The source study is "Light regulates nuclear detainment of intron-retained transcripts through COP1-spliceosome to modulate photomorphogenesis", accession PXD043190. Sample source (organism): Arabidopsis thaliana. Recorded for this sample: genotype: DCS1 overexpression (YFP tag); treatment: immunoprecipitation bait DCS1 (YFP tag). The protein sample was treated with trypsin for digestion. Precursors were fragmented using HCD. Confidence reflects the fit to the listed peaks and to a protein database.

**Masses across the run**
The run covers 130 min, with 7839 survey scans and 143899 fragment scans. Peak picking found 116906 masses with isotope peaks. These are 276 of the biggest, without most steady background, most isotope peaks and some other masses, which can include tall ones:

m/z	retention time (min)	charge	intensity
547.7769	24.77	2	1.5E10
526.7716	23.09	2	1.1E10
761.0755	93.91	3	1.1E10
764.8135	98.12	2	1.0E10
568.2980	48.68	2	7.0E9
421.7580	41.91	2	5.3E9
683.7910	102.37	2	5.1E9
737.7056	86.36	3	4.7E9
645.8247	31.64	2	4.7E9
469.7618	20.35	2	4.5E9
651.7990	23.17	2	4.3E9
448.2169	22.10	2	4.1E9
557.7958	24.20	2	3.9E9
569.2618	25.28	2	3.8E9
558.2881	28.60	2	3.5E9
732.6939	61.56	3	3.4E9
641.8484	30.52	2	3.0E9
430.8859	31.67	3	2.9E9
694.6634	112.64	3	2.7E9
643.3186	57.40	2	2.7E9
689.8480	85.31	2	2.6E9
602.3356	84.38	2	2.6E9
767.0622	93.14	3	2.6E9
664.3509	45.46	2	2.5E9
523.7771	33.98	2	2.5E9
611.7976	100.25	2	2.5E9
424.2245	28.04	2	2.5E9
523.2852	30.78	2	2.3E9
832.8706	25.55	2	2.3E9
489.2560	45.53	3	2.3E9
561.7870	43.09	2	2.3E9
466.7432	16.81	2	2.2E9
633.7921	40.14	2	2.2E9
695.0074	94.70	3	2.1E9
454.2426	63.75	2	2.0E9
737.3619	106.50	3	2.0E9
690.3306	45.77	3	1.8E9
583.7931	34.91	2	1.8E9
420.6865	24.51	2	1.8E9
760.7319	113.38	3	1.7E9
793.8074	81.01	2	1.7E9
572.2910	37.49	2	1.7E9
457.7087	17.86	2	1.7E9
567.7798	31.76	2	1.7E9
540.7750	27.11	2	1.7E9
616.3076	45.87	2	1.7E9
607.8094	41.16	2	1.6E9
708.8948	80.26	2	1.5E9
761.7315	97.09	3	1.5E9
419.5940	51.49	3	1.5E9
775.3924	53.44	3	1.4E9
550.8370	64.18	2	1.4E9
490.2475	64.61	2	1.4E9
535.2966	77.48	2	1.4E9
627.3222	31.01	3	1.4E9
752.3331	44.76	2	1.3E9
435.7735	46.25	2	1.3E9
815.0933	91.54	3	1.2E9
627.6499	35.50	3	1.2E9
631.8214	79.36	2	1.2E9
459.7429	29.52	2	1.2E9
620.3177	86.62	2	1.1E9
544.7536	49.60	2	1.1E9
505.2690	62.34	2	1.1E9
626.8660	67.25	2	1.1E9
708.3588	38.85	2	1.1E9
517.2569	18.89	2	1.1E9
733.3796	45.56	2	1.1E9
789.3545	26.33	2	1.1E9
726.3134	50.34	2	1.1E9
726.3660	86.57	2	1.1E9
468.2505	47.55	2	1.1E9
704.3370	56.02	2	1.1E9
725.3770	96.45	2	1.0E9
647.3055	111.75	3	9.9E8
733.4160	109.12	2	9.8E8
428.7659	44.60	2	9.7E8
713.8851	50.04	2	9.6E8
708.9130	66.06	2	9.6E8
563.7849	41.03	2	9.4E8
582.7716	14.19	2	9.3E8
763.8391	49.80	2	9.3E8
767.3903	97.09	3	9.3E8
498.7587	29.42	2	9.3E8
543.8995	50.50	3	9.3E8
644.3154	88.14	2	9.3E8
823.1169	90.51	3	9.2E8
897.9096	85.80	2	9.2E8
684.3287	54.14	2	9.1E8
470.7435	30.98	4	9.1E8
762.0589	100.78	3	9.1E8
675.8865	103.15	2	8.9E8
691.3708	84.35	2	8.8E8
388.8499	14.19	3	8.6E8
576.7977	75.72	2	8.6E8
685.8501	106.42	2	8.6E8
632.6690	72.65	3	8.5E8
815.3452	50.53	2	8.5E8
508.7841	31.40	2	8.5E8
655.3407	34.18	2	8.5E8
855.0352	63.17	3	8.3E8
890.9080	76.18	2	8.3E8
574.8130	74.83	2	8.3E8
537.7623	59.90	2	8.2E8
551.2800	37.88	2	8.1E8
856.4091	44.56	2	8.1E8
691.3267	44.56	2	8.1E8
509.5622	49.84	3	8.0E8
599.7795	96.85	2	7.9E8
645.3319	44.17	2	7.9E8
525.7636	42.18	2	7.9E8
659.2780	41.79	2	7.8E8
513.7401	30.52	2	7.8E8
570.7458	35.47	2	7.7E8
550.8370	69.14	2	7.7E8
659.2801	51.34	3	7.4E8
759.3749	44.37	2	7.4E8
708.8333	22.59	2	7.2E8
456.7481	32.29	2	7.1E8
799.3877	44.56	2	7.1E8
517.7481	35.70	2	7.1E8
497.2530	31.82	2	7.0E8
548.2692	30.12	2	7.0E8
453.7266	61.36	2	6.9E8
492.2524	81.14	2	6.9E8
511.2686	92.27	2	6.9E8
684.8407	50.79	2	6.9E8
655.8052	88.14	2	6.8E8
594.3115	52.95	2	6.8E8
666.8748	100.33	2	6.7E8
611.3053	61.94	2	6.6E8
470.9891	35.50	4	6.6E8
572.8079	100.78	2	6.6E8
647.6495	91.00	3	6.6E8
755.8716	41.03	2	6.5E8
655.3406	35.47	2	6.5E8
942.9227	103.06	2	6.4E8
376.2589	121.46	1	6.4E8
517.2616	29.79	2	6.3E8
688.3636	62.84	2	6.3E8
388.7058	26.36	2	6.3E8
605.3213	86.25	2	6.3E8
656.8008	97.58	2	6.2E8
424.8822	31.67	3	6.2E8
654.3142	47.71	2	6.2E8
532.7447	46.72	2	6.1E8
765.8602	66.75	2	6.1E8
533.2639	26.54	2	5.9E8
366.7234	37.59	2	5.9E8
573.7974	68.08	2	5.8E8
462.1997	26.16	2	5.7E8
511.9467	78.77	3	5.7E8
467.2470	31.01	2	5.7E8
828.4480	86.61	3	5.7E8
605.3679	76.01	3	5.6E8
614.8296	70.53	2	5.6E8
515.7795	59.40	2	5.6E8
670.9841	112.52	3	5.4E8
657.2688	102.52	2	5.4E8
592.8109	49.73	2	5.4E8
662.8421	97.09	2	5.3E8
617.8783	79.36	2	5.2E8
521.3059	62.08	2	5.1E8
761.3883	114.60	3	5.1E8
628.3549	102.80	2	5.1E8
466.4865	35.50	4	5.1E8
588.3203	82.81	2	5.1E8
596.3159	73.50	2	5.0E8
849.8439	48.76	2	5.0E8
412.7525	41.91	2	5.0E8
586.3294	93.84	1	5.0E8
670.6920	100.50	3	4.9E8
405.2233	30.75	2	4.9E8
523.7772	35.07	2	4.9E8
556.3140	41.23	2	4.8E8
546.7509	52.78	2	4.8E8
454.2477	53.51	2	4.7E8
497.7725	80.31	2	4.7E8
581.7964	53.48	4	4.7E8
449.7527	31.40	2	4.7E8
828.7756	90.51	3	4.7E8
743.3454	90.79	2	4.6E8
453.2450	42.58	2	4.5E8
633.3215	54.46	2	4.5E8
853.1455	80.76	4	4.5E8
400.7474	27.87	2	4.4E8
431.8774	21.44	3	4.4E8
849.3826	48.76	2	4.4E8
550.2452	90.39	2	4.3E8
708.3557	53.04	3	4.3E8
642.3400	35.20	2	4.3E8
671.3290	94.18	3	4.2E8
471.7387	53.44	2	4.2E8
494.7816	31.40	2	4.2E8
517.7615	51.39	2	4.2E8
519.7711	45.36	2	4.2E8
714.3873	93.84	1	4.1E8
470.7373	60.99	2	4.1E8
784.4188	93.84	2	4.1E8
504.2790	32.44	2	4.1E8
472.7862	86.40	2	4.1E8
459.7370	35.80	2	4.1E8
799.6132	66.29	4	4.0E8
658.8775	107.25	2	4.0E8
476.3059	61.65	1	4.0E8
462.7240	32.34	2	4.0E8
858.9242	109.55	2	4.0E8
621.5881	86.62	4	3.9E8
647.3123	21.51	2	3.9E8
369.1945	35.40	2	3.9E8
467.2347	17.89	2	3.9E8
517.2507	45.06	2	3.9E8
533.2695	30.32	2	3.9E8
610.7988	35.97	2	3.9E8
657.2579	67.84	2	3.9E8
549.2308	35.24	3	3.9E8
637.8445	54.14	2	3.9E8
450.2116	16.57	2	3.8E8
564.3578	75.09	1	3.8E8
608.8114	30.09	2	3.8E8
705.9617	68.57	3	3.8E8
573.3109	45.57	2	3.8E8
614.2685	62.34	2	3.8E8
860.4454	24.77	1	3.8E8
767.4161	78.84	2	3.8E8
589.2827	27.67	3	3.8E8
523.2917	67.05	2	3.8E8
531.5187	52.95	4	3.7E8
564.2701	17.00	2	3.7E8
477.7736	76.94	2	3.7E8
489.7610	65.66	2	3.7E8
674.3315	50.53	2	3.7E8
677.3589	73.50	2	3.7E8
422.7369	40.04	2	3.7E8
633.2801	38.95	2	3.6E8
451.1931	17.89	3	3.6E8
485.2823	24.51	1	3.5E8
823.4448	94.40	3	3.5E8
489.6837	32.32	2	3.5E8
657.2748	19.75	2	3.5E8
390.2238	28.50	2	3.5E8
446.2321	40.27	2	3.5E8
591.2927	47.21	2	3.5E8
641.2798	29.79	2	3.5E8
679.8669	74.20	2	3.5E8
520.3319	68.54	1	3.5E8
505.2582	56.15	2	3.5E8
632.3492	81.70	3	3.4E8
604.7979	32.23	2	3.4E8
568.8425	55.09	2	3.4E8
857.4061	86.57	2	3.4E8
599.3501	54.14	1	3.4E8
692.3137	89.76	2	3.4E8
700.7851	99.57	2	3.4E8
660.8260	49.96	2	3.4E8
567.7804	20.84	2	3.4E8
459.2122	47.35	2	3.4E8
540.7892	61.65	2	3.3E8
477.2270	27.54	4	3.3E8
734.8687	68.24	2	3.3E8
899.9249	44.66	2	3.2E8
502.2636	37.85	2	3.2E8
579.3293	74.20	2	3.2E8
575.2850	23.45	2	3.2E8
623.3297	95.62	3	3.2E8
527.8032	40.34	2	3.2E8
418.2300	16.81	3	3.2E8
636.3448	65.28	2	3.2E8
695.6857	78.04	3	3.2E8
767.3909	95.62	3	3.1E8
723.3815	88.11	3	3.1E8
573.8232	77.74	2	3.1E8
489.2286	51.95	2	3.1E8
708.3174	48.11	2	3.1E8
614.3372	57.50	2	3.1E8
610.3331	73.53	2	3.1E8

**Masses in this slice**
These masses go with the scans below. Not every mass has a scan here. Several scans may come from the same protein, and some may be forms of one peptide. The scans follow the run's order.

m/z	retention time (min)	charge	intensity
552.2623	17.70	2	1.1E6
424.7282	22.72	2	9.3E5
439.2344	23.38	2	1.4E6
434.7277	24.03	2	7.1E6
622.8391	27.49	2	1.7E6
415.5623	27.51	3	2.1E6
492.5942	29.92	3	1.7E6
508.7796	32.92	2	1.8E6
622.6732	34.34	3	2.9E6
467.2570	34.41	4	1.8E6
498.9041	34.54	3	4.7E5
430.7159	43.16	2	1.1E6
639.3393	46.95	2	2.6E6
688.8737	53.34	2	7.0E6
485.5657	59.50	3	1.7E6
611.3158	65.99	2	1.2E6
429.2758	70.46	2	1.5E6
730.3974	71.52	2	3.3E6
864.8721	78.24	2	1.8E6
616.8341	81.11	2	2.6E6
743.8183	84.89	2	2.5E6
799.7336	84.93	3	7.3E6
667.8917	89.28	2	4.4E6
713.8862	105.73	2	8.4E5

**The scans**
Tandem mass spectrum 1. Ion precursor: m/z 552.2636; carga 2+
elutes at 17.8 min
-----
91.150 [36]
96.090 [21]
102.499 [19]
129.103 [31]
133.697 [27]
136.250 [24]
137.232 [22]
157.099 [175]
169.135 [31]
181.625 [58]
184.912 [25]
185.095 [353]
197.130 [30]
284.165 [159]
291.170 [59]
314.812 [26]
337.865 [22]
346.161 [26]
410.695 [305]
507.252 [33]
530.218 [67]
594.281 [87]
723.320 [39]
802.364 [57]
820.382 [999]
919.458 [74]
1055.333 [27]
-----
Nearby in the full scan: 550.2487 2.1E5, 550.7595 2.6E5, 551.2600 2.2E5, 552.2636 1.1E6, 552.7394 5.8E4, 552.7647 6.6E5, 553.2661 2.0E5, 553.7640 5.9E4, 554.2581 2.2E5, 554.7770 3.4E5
Annotated peaks:
291.170: y3
507.252: y5
594.281: y6
723.320: y7
820.382: y8
410.695: y8++
919.458: y9
185.095: b2
284.165: b3
129.103: y1-H2O
802.364: y8-H2O
157.099: a2
169.135: internal PV-CO
197.130: internal PV
530.218: internal PESTD
Sequence: SPVPESTDGSK (near certain, 99%)
From: GPI-anchored adhesin-like protein (MRO11.7, Q9FF91)

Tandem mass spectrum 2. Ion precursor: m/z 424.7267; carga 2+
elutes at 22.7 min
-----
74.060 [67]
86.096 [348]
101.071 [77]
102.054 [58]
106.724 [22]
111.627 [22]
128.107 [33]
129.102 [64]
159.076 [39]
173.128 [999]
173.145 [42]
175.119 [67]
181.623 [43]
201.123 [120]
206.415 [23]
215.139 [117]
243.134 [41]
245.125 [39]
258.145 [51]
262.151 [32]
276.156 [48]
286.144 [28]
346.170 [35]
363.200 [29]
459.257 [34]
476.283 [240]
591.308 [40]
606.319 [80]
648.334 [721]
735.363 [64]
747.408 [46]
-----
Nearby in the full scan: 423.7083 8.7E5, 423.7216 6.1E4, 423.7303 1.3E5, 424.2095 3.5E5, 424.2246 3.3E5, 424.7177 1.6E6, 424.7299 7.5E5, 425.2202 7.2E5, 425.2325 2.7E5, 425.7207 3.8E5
Annotated peaks:
175.119: y1
262.151: y2
363.200: y3
476.283: y4
591.308: y5
648.334: y6
747.408: y7
201.123: b2
258.145: b3
245.125: y2-NH3
346.170: y3-NH3
459.257: y4-NH3
74.060: a1
173.128: a2
215.139: internal LT
86.096: imm(L/I)
Sequence: TVGDLTSR (near certain, 99%)
From: ABC transporter B family member 26, chloroplastic (ABCB26, Q8RY46)

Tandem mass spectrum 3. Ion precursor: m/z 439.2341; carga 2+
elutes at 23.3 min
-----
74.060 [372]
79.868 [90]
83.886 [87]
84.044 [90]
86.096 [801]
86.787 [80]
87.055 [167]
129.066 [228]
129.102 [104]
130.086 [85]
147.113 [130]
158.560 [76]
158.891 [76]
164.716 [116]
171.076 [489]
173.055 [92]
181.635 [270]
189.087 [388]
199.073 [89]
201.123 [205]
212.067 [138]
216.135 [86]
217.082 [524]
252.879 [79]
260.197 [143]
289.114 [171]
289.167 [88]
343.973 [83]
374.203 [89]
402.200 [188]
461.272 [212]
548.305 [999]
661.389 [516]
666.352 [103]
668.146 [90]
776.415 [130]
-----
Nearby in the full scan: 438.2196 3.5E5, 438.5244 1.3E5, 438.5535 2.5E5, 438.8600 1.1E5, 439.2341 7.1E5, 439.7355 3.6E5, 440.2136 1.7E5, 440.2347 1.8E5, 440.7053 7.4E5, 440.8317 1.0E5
Annotated peaks:
147.113: y1
260.197: y2
461.272: y4
548.305: y5
661.389: y6
776.415: y7
217.082: b2
129.102: y1-H2O
130.086: y1-NH3
199.073: b2-H2O
74.060: a1
189.087: a2
201.123: internal IS
289.114: internal SSN
402.200: internal ISSN
86.096: imm(L/I)
87.055: imm(N)
Sequence: TDISSNIK (near certain, 99%)
From: ABC transporter B family member 26, chloroplastic (ABCB26, Q8RY46)

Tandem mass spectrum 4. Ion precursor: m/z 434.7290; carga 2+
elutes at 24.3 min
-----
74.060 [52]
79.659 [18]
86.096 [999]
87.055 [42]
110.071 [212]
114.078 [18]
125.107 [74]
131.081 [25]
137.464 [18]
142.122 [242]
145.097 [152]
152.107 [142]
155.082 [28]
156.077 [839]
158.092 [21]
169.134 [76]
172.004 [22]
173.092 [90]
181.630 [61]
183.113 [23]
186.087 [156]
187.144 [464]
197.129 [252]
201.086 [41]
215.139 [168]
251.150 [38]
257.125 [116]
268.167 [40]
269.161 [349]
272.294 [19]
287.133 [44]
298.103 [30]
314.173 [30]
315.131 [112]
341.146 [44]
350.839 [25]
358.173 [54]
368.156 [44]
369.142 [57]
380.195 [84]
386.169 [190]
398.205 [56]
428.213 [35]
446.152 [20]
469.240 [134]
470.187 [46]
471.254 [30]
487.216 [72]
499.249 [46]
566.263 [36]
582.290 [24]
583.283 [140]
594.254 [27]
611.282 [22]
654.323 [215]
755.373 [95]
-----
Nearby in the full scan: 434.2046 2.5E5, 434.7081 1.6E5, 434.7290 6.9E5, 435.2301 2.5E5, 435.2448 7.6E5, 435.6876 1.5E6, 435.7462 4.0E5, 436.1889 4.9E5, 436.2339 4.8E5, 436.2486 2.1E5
Annotated peaks:
156.077: y1
269.161: y2
398.205: y3
469.240: y4
583.283: y5
654.323: y6
755.373: y7
215.139: b2
471.254: b5
251.150: y2-H2O
380.195: y3-H2O
566.263: y5-NH3
197.129: b2-H2O
268.167: b3-H2O
582.290: b6-H2O
187.144: a2
145.097: internal TA-CO
155.082: internal TA-H2O
158.092: internal AN-CO
173.092: internal TA
186.087: internal AN
201.086: internal AE
257.125: internal ANA
287.133: internal TAN
314.173: internal AEI
315.131: internal NAE
358.173: internal TANA
386.169: internal ANAE
428.213: internal NAEI
74.060: imm(T)
86.096: imm(L/I)
87.055: imm(N)
110.071: imm(H)
Sequence: LTANAEIH (near certain, 99%)
From: Eukaryotic translation initiation factor isoform 4E (EIF(ISO)4E, O04663)

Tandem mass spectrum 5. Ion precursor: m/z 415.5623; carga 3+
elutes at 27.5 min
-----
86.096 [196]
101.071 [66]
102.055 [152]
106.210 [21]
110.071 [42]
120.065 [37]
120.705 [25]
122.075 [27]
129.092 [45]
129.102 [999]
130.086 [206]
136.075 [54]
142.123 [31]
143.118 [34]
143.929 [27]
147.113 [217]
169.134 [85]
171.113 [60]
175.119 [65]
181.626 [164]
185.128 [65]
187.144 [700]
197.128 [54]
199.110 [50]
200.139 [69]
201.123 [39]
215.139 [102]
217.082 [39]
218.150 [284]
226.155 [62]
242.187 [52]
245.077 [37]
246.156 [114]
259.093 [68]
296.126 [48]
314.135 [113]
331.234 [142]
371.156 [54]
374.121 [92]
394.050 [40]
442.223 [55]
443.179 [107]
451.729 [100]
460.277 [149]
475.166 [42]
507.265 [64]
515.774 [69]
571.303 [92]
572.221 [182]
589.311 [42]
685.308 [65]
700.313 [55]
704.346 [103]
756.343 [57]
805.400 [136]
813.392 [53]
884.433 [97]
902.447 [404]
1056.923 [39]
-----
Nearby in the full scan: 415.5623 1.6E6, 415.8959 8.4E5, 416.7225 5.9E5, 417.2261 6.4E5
Annotated peaks:
147.113: y1
218.150: y2
331.234: y3
460.277: y4
704.346: y6
805.400: y7
902.447: y8
451.729: y8++
515.774: y9++
215.139: b2
129.102: y1-H2O
130.086: y1-NH3
200.139: y2-H2O
201.123: y2-NH3
571.303: y5-H2O
884.433: y8-H2O
507.265: y9-NH3++
197.128: b2-H2O
187.144: a2
171.113: internal PT-CO
185.128: internal IA
199.110: internal PT
217.082: internal TD
226.155: internal KP
242.187: internal LK
245.077: internal DE
259.093: internal EE
296.126: internal PTD-H2O
314.135: internal PTD
374.121: internal DEE
443.179: internal PTDE
475.166: internal TDEE
572.221: internal PTDEE
685.308: internal PTDEEI
86.096: imm(L/I)
102.055: imm(E)
Sequence: TLKPTDEEIAK (near certain, 99%)
From: Diacylglycerol O-acyltransferase 2 (DGAT2, Q9ASU1)

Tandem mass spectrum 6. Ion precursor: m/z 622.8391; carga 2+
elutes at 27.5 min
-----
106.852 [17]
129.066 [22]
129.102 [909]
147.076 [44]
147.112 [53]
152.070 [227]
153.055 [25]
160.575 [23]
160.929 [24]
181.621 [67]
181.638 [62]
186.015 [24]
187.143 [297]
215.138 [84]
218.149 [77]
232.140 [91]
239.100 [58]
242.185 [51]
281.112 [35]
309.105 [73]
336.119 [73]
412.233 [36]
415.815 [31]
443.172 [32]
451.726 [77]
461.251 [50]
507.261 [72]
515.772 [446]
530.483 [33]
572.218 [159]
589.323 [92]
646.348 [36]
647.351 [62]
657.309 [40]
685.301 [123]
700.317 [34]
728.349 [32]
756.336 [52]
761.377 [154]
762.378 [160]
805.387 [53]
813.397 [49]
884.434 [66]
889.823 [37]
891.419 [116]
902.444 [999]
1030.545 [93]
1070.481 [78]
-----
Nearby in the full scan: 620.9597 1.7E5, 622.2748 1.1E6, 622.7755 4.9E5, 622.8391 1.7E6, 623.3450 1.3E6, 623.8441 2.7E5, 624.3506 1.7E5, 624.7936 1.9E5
Same neutral mass as scan 5, in a different charge state and at about the same time. Shared peaks include that scan's b2, y1, y2, y7, y8, y8++ and y9++.
Annotated peaks:
147.112: y1
218.149: y2
589.323: y5
805.387: y7
902.444: y8
451.726: y8++
1030.545: y9
515.772: y9++
215.138: b2
129.102: y1-H2O
884.434: y8-H2O
507.261: y9-NH3++
187.143: a2
242.185: internal LK
443.172: internal PTDE
572.218: internal PTDEE
685.301: internal PTDEEI
Sequence: TLKPTDEEIAK (near certain, 99%)
From: Diacylglycerol O-acyltransferase 2 (DGAT2, Q9ASU1)

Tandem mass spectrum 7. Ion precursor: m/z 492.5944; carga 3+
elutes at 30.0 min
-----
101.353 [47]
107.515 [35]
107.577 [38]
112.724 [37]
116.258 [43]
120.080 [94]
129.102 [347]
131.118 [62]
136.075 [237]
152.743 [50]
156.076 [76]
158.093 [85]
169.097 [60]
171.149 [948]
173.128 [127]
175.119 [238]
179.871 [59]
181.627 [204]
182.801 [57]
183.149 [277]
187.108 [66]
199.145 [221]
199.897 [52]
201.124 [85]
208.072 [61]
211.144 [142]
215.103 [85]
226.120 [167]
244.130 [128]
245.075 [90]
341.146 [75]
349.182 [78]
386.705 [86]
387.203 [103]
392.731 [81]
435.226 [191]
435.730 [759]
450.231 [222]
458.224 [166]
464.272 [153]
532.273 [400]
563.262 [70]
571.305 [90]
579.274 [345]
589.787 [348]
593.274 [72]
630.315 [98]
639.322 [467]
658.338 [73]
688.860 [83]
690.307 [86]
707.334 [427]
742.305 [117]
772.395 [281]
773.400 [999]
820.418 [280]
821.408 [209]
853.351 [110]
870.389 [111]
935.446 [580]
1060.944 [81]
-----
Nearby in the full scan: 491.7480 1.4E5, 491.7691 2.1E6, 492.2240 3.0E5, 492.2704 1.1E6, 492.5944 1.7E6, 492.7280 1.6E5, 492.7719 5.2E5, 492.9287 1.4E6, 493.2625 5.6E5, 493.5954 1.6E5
Annotated peaks:
175.119: y1
349.182: y3
450.231: y4
579.274: y5
707.334: y6
820.418: y7
935.446: y8
532.273: y9++
589.787: y10++
639.322: y11++
688.860: y12++
199.145: b2
158.093: y1-NH3
690.307: y6-NH3
630.315: y11-H2O++
171.149: a2
187.108: internal VD-CO
215.103: internal VD
244.130: internal DK
458.224: internal VDKD
Sequence: VVVDKDLQETSSR (near certain, 99%)
From: GPI-anchored adhesin-like protein (MRO11.7, Q9FF91)

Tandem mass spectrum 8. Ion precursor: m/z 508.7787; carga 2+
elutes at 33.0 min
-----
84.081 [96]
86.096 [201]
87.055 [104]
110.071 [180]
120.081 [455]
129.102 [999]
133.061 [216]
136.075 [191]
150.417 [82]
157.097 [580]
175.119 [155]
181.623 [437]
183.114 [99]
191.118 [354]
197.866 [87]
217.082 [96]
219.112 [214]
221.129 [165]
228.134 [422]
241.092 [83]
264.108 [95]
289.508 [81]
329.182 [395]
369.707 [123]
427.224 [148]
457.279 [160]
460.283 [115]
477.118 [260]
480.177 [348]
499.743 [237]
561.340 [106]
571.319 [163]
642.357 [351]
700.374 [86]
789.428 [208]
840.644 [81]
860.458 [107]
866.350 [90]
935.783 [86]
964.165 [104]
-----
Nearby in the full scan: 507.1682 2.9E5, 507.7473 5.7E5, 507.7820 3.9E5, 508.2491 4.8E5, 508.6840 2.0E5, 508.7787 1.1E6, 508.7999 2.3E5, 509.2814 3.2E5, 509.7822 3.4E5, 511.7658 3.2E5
Annotated peaks:
329.182: y4
457.279: y5
571.319: y6
642.357: y7
789.428: y8
860.458: y9
157.097: b2
228.134: b3
129.102: a2
191.118: internal AF-CO
219.112: internal AF
84.081: imm(K-NH3)
87.055: imm(N)
120.081: imm(F)
Sequence: GVAFANKPAAA (near certain, 99%)
From: Malate dehydrogenase, chloroplastic (At3g47520, Q9SN86)

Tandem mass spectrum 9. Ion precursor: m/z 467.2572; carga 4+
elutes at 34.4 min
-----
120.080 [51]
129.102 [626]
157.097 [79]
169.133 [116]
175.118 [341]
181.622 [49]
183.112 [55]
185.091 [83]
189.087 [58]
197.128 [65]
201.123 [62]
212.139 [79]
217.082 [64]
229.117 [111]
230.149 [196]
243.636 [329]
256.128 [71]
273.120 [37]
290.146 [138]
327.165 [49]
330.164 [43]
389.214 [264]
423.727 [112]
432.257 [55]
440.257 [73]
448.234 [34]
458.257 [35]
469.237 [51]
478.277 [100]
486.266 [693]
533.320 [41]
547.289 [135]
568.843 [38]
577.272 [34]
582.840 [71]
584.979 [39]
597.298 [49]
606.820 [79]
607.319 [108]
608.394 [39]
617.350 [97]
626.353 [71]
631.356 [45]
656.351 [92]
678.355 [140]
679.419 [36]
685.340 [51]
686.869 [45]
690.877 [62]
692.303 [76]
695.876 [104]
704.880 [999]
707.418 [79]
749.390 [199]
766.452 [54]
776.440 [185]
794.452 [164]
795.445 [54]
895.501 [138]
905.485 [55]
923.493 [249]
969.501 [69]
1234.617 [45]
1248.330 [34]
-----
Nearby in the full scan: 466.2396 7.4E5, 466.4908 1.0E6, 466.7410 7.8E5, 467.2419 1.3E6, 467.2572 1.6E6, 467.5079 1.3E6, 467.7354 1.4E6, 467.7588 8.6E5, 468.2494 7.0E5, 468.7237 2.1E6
Annotated peaks:
175.118: y1
290.146: y2
389.214: y3
486.266: y4
243.636: y4++
969.501: y9
606.820: y11++
656.351: y12++
704.880: y13++
584.979: y16+++
229.117: b2
330.164: b3
458.257: b4
582.840: b11++
626.353: b12++
690.877: b13++
273.120: y2-NH3
469.237: y4-NH3
597.298: y5-H2O
695.876: y13-H2O++
617.350: b12-H2O++
201.123: a2
169.133: internal PV-CO
189.087: internal DT-CO
197.128: internal PV
212.139: internal TK-H2O
217.082: internal DT
230.149: internal TK
Sequence: LDTKPVSRPVASEPVDR (near certain, 99%)
From: Light-regulated protein 1, chloroplastic (LIR1, Q96500)
Probable co-eluting peptide: SPAAEGVFR [z=2] - b2 185.091, b3 256.128, b4 327.165, y4 478.277, y5 607.319, y6 678.355, y7 749.390

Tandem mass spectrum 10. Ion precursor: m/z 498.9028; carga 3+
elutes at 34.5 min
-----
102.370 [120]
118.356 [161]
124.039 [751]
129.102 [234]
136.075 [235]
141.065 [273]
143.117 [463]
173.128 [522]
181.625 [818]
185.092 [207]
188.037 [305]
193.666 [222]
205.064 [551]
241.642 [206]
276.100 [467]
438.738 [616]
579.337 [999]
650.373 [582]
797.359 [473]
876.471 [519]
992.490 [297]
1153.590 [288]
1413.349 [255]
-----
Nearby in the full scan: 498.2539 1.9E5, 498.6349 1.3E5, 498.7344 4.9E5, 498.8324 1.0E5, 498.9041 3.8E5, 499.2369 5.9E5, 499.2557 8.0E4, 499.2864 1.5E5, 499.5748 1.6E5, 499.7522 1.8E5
Annotated peaks:
241.642: y4++
579.337: y5
650.373: y6
876.471: y8
438.738: y8++
205.064: b2
276.100: b3
141.065: b2-CH4SO
Sequence: GM[Oxidation]AVEDPEAPHGLR (very likely, 90%)
From: Linoleate 9S-lipoxygenase 1 (LOX1, Q06327)

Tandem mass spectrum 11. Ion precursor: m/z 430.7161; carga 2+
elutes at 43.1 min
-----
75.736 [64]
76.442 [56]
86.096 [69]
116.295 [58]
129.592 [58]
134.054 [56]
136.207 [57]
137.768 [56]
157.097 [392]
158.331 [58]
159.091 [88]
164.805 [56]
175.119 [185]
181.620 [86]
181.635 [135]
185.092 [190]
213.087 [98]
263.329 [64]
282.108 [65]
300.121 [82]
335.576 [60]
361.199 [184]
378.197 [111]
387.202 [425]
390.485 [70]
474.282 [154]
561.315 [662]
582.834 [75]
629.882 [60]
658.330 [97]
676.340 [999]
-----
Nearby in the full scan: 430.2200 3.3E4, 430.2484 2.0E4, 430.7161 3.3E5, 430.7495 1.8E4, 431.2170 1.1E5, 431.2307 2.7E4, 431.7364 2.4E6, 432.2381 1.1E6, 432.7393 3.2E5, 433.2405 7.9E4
Annotated peaks:
175.119: y1
361.199: y2
474.282: y3
561.315: y4
676.340: y5
387.202: y6++
185.092: b2
300.121: b3
658.330: y5-H2O
378.197: y6-H2O++
282.108: b3-H2O
157.097: a2
213.087: internal PD
86.096: imm(L/I)
159.091: imm(W)
Sequence: SPDSLWR (near certain, 99%)
From: At3g27230 (At3g27230, Q9LK30)

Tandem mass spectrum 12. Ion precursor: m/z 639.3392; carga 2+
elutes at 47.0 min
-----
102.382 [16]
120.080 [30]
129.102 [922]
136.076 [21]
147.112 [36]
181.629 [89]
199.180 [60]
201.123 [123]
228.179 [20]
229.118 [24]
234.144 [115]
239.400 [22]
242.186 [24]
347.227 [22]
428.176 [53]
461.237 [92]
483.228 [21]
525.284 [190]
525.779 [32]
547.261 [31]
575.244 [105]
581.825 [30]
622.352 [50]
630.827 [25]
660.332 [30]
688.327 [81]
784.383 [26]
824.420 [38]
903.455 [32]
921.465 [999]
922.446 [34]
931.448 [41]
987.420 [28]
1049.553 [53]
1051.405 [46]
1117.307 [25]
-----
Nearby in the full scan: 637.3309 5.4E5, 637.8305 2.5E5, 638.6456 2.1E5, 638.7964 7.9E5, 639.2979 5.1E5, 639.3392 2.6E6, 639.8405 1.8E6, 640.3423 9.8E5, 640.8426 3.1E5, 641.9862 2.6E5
Annotated peaks:
147.112: y1
234.144: y2
347.227: y3
622.352: y5
824.420: y7
921.465: y8
461.237: y8++
1049.553: y9
525.284: y9++
581.825: y10++
229.118: b2
784.383: b7
931.448: b8
129.102: y1-H2O
903.455: y8-H2O
201.123: a2
630.827: precursor-NH3++
242.186: internal LK
428.176: internal PSDQ
575.244: internal PSDQF
688.327: internal PSDQFI
120.080: imm(F)
Sequence: DLKPSDQFISK (near certain, 99%)
From: ABC transporter B family member 26, chloroplastic (ABCB26, Q8RY46)

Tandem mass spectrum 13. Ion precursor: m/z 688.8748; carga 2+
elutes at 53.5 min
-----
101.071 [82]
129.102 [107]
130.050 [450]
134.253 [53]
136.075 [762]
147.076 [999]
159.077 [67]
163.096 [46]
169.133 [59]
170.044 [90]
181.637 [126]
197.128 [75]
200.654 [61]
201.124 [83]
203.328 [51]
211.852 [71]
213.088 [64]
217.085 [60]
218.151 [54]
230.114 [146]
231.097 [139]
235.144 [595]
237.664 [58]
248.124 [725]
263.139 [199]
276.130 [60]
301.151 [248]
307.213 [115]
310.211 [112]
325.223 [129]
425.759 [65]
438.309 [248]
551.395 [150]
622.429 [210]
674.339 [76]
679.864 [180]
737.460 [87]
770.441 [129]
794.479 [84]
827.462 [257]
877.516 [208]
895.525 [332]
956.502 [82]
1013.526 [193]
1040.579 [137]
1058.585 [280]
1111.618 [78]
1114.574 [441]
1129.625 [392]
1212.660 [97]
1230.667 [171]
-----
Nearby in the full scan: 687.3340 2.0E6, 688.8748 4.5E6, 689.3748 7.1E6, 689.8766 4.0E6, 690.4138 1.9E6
Annotated peaks:
147.076: y1
248.124: y2
325.223: b3
438.309: b4
551.395: b5
622.429: b6
737.460: b7
794.479: b8
895.525: b9
1058.585: b10
1129.625: b11
1230.667: b12
130.050: y1-NH3
230.114: y2-H2O
231.097: y2-NH3
301.151: y3-H2O
307.213: b3-H2O
877.516: b9-H2O
1040.579: b10-H2O
1111.618: b11-H2O
1212.660: b12-H2O
679.864: precursor-H2O++
159.077: internal GT
169.133: internal PV-CO
197.128: internal PV
310.211: internal PVI
101.071: imm(Q)
136.075: imm(Y)
Sequence: KPVILADGTYATQ (near certain, 99%)
From: Coatomer subunit beta-2 (At4g31490, Q9SV20) (or a close relative)

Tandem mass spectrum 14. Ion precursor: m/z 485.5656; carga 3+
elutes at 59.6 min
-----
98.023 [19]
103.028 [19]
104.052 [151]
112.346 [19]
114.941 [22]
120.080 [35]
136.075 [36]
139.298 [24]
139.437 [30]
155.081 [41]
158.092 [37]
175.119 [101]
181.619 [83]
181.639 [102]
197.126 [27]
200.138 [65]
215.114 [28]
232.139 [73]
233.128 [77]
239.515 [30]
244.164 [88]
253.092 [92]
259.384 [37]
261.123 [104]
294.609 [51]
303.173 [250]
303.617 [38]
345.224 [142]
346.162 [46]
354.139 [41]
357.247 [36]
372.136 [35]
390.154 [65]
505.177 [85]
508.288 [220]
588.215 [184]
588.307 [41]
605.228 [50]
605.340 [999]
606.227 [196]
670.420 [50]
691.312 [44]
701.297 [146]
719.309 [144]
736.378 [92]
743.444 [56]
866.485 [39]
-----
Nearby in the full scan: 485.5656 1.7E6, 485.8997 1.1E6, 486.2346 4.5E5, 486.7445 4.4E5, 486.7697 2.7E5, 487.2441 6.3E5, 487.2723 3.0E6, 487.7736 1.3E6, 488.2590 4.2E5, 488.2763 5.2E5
Annotated peaks:
175.119: y1
232.139: y2
345.224: y3
508.288: y4
605.340: y5
303.173: y5++
736.378: y6
253.092: b2
390.154: b3
505.177: b4
606.227: b5
303.617: b5++
719.309: b6
158.092: y1-NH3
215.114: y2-NH3
588.307: y5-NH3
588.215: b5-H2O
294.609: b5-H2O++
701.297: b6-H2O
691.312: a6
233.128: internal PY-CO
261.123: internal PY
354.139: internal HDT
104.052: imm(M)
136.075: imm(Y)
Sequence: DHHDTLMPYLGR (near certain, 99%)
From: Linoleate 9S-lipoxygenase 1 (LOX1, Q06327)

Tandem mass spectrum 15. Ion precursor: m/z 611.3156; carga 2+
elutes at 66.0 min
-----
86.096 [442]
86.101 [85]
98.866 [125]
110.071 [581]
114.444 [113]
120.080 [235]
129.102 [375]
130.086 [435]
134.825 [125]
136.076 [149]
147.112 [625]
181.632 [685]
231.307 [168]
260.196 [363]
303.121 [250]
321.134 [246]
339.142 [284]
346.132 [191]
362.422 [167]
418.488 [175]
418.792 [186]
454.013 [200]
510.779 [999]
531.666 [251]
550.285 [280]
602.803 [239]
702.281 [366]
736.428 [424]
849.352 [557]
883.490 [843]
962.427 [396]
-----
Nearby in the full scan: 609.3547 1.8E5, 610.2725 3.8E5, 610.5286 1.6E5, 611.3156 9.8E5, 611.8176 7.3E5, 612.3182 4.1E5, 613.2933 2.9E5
Annotated peaks:
147.112: y1
260.196: y2
736.428: y6
883.490: y7
510.779: y8++
339.142: b3
702.281: b6
849.352: b7
962.427: b8
129.102: y1-H2O
130.086: y1-NH3
321.134: b3-H2O
602.803: precursor-NH3++
86.096: imm(L/I)
110.071: imm(H)
120.080: imm(F)
Sequence: NSHFSEFLLK (near certain, 99%)
From: Linoleate 9S-lipoxygenase 1 (LOX1, Q06327)

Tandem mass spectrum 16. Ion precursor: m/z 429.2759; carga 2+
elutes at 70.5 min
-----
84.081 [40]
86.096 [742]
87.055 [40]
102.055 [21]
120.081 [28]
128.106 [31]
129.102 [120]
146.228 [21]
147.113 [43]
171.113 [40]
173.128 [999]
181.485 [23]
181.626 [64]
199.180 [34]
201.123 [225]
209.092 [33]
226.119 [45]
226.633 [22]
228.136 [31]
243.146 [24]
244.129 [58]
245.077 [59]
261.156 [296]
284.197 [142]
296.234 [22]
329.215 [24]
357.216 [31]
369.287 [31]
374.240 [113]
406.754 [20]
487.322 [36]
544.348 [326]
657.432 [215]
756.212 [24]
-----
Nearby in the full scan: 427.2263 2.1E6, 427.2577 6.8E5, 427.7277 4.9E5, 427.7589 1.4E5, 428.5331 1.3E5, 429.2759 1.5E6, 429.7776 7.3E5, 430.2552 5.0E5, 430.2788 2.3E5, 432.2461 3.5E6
Annotated peaks:
147.113: y1
261.156: y2
374.240: y3
487.322: y4
544.348: y5
657.432: y6
329.215: y6++
201.123: b2
129.102: y1-H2O
243.146: y2-H2O
244.129: y2-NH3
357.216: y3-NH3
173.128: a2
171.113: internal IG
228.136: internal IN
284.197: internal LIG
84.081: imm(K-NH3)
86.096: imm(L/I)
87.055: imm(N)
Sequence: SLIGLINK (very likely, 95%)
From: Phragmoplastin DRP1C (DRP1C, Q8LF21)

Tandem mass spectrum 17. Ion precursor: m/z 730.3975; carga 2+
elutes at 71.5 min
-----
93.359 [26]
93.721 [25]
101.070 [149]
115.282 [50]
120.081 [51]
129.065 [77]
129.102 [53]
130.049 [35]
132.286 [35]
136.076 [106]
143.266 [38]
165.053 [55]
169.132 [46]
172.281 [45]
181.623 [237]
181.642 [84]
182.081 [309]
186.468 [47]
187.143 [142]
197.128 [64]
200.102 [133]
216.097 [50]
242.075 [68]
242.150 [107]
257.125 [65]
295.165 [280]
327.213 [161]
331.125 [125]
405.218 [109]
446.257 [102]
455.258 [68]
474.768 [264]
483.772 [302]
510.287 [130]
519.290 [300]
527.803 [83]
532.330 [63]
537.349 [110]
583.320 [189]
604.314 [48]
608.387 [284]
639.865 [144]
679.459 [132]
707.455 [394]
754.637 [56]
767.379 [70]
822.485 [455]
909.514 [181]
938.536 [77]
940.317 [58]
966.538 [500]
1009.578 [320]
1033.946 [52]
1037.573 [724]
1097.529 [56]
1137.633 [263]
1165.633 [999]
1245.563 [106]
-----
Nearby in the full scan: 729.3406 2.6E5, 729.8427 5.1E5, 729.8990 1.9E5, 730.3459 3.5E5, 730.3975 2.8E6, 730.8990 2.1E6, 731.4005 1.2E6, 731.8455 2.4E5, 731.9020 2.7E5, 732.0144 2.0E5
Annotated peaks:
182.081: y1
295.165: y2
327.213: b3
537.349: b5
608.387: b6
707.455: b7
822.485: b8
909.514: b9
455.258: b9++
966.538: b10
483.772: b10++
1037.573: b11
519.290: b11++
1165.633: b12
583.320: b12++
639.865: b13++
446.257: b9-H2O++
474.768: b10-H2O++
510.287: b11-H2O++
679.459: a7
938.536: a10
1009.578: a11
1137.633: a12
129.065: internal GA
200.102: internal AQ
216.097: internal SGA
242.150: internal QL
257.125: internal GAQ
331.125: internal DSGA
101.070: imm(Q)
136.076: imm(Y)
Sequence: IGRPIAVDSGAQLY (near certain, 99%)
From: Phragmoplastin DRP1C (DRP1C, Q8LF21)

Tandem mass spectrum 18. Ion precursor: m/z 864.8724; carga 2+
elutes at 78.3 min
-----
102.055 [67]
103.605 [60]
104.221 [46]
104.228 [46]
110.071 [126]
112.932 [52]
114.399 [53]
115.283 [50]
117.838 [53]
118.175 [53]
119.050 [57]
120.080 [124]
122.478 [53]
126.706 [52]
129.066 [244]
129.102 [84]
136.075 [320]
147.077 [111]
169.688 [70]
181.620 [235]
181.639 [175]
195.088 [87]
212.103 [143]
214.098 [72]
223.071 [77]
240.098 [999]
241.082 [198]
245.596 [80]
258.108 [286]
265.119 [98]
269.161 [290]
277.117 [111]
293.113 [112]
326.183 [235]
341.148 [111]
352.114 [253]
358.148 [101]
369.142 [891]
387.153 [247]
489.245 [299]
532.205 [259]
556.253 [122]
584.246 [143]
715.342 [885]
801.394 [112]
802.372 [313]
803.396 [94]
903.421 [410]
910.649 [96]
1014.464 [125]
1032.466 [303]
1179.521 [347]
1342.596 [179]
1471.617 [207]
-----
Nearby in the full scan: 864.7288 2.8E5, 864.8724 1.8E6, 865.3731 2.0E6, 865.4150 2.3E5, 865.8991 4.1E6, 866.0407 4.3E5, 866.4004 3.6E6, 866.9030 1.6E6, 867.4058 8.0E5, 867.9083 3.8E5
Annotated peaks:
269.161: y2
326.183: y3
489.245: y4
715.342: y6
802.372: y7
903.421: y8
1032.466: y9
1179.521: y10
1342.596: y11
258.108: b2
387.153: b3
240.098: b2-H2O
241.082: b2-NH3
369.142: b3-H2O
532.205: b4-H2O
102.055: a1
195.088: internal GH
265.119: internal EY-CO
277.117: internal FE
293.113: internal EY
584.246: internal PEYGH
110.071: imm(H)
120.080: imm(F)
136.075: imm(Y)
Sequence: EQEYFETSPEYGHL (near certain, 99%)
From: Phragmoplastin DRP1C (DRP1C, Q8LF21)

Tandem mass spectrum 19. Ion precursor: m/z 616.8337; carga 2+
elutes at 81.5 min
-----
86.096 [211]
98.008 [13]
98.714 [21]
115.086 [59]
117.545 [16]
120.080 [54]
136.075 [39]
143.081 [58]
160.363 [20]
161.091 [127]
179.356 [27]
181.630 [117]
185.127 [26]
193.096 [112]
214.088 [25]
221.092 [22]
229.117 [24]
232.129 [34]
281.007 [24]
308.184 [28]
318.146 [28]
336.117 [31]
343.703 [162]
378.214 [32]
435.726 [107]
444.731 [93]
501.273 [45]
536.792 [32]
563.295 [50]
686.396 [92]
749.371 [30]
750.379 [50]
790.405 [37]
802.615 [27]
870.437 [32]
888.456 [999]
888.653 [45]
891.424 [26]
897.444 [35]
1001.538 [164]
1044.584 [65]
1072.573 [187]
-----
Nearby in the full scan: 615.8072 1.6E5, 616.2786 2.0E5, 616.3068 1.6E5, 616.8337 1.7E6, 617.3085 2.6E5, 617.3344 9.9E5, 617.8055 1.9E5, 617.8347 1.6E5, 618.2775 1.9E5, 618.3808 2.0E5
Annotated peaks:
161.091: y2
232.129: y3
686.396: b6
343.703: b6++
888.456: b8
444.731: b8++
1001.538: b9
501.273: b9++
1072.573: b10
536.792: b10++
143.081: y2-H2O
378.214: b7-H2O++
870.437: b8-H2O
435.726: b8-H2O++
1044.584: a10
185.127: internal LA
229.117: internal DI
86.096: imm(L/I)
120.080: imm(F)
Sequence: RFPTLASDIAAA (likely, 75%)
From: Phragmoplastin DRP1C (DRP1C, Q8LF21), if the peptide is right

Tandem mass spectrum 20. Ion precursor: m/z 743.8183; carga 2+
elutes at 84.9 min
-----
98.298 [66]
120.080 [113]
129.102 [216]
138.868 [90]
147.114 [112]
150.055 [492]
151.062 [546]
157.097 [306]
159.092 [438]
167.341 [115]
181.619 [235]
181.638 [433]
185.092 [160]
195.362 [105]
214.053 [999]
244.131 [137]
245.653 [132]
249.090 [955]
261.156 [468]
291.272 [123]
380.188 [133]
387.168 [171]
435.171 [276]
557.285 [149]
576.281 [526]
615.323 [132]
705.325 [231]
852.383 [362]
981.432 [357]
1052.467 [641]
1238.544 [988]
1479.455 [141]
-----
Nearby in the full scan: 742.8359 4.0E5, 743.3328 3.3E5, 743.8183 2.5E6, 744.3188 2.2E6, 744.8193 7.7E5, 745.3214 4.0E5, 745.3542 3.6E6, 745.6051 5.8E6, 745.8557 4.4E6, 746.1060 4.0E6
Annotated peaks:
147.114: y1
261.156: y2
576.281: y4
705.325: y5
852.383: y6
981.432: y7
1052.467: y8
1238.544: y9
249.090: b2
435.171: b3
129.102: y1-H2O
244.131: y2-NH3
185.092: b2-CH4SO
387.168: internal WAE
120.080: imm(F)
159.092: imm(W)
Sequence: TM[Oxidation]WAEFEWENK (near certain, 99%)
From: Coatomer subunit beta-2 (At4g31490, Q9SV20) (or a close relative)

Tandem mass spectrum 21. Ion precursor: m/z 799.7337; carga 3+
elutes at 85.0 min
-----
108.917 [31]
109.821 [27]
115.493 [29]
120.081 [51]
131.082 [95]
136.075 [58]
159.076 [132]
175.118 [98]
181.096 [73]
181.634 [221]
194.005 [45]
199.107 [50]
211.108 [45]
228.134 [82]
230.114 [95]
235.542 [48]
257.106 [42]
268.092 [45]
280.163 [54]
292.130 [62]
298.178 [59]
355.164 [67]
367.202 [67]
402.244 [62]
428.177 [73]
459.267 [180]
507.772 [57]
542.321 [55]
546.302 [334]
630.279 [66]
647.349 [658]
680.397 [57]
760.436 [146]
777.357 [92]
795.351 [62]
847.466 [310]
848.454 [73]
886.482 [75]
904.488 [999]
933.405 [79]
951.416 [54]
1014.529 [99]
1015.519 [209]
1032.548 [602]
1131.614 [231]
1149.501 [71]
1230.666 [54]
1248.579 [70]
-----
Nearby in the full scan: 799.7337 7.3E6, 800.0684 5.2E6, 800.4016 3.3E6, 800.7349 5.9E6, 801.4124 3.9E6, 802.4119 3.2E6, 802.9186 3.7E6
Annotated peaks:
175.118: y1
402.244: y3
459.267: y4
546.302: y5
647.349: y6
760.436: y7
847.466: y8
904.488: y9
1032.548: y10
1131.614: y11
1230.666: y12
159.076: b2
230.114: b3
795.351: b8
886.482: y9-H2O
1014.529: y10-H2O
1015.519: y10-NH3
507.772: y10-H2O++
428.177: b5-H2O
630.279: b7-H2O
951.416: b10-H2O
1149.501: b12-H2O
1248.579: b13-H2O
131.082: a2
181.096: internal PT-H2O
199.107: internal PT
228.134: internal VQ
298.178: internal PTV
120.081: imm(F)
Sequence: SAASETTFSSPTVVQGSLTSGNLR (near certain, 99%)
From: Coatomer subunit beta-2 (At4g31490, Q9SV20) (or a close relative)

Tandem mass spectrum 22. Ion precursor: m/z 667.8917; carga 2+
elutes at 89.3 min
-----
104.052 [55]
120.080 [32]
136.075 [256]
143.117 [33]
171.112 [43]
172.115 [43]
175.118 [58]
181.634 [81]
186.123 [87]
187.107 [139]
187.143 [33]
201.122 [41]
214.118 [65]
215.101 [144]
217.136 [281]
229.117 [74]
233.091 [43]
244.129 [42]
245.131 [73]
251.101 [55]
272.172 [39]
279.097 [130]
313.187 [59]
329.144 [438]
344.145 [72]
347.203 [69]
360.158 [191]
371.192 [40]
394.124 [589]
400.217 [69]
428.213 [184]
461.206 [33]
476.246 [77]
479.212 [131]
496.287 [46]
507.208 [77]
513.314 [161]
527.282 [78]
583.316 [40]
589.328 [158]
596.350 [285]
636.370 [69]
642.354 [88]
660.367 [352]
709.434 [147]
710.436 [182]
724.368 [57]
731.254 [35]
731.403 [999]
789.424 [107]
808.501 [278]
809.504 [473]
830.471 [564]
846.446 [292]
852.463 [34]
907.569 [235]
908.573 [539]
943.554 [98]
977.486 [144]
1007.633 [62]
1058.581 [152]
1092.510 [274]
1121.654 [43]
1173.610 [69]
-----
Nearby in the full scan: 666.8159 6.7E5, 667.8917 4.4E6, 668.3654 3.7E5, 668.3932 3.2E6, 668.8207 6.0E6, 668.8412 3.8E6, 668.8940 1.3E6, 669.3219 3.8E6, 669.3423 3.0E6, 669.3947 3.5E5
Annotated peaks:
175.118: y1
272.172: y2
596.350: y6
709.434: y7
808.501: y8
907.569: y9
215.101: b2
329.144: b3
428.213: b4
527.282: b5
187.107: a2
400.217: a4
313.187: internal VNV
Sequence: DVNVVVIPAGVPR (near certain, 99%)
From: Malate dehydrogenase, chloroplastic (At3g47520, Q9SN86)
Probable co-eluting peptide: YDDLVAAIETAR [z=2] - b2 279.097, y3 347.203, b3 394.124, y4 476.246, b4 507.208, y5 589.328, y6 660.367, y7 731.403, y8 830.471, y9 943.554, y10 1058.581, y11 1173.610

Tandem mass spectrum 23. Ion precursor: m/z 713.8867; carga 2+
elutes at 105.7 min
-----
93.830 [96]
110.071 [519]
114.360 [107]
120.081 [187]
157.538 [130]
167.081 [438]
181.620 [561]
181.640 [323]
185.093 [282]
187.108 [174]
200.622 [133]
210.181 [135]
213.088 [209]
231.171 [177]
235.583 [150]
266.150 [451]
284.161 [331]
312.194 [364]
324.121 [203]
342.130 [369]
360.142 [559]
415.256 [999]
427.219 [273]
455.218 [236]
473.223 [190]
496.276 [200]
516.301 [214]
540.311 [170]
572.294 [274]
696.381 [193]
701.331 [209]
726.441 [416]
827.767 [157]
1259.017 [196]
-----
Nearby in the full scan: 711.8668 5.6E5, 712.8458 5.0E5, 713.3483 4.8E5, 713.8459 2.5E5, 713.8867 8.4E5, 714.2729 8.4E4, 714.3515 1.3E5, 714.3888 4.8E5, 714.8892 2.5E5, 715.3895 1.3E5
Annotated peaks:
231.171: y2
415.256: y4
516.301: y5
726.441: y7
360.142: b3
473.223: b4
572.294: b5
701.331: b6
213.088: b2-H2O
342.130: b3-H2O
455.218: b4-H2O
167.081: internal PS-H2O
185.093: internal PS
187.108: internal SV
266.150: internal PSV-H2O
284.161: internal PSV
312.194: internal PLT
496.276: internal PLTPS
Sequence: ETEIVEPLTPSVL (near certain, 99%)
From: Coatomer subunit beta-2 (At4g31490, Q9SV20) (or a close relative)

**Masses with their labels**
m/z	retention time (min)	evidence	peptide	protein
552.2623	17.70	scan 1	SPVPESTDGSK	MRO11.7
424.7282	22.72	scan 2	TVGDLTSR	ABCB26
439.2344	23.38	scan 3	TDISSNIK	ABCB26
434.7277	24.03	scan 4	LTANAEIH	EIF(ISO)4E
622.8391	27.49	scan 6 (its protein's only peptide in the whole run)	TLKPTDEEIAK	DGAT2 (rests on one peptide)
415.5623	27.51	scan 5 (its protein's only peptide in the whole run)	TLKPTDEEIAK	DGAT2 (rests on one peptide)
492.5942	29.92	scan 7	VVVDKDLQETSSR	MRO11.7
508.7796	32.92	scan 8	GVAFANKPAAA	At3g47520
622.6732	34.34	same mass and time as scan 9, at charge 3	LDTKPVSRPVASEPVDR	LIR1
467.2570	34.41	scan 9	LDTKPVSRPVASEPVDR	LIR1
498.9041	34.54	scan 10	GM[Oxidation]AVEDPEAPHGLR	LOX1
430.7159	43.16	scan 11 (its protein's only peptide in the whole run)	SPDSLWR	At3g27230 (Q9LK30) (rests on one peptide)
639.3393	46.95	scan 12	DLKPSDQFISK	ABCB26
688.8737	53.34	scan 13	KPVILADGTYATQ	At4g31490 (or a close relative)
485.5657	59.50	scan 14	DHHDTLMPYLGR	LOX1
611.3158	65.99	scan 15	NSHFSEFLLK	LOX1
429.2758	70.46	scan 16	SLIGLINK	DRP1C
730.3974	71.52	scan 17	IGRPIAVDSGAQLY	DRP1C
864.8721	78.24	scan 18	EQEYFETSPEYGHL	DRP1C
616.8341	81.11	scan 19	RFPTLASDIAAA (uncertain)	DRP1C, if the peptide is right
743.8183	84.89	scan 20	TM[Oxidation]WAEFEWENK	At4g31490 (or a close relative)
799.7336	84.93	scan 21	SAASETTFSSPTVVQGSLTSGNLR	At4g31490 (or a close relative)
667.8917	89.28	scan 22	DVNVVVIPAGVPR	At3g47520
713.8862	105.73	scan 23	ETEIVEPLTPSVL	At4g31490 (or a close relative)

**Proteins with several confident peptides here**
- Scans 1 and 7: 2 peptides of GPI-anchored adhesin-like protein (MRO11.7, Q9FF91). These scans cover residues 371-381 and 815-827 of its 946 residues.
- Scans 2, 3 and 12: 3 peptides of ABC transporter B family member 26, chloroplastic (ABCB26, Q8RY46). These scans cover residues 231-238, 434-444 and 545-552 of its 700 residues.
- Scans 8 and 22: 2 peptides of Malate dehydrogenase, chloroplastic (At3g47520, Q9SN86). These scans cover residues 150-162 and 390-400 of its 403 residues.
- Scans 10, 14 and 15: 3 peptides of Linoleate 9S-lipoxygenase 1 (LOX1, Q06327). These scans cover residues 117-126, 430-441 and 610-623 of its 859 residues.
- Scans 13, 20, 21 and 23: 4 peptides of Coatomer subunit beta-2 (At4g31490, Q9SV20). These scans cover residues 125-137, 511-547 and 842-852 of its 948 residues. Each could also come from a close relative.
- Scans 16, 17 and 18: 3 peptides of Phragmoplastin DRP1C (DRP1C, Q8LF21). These scans cover residues 6-13, 262-275 and 321-334 of its 614 residues. Scan 19 may belong here too.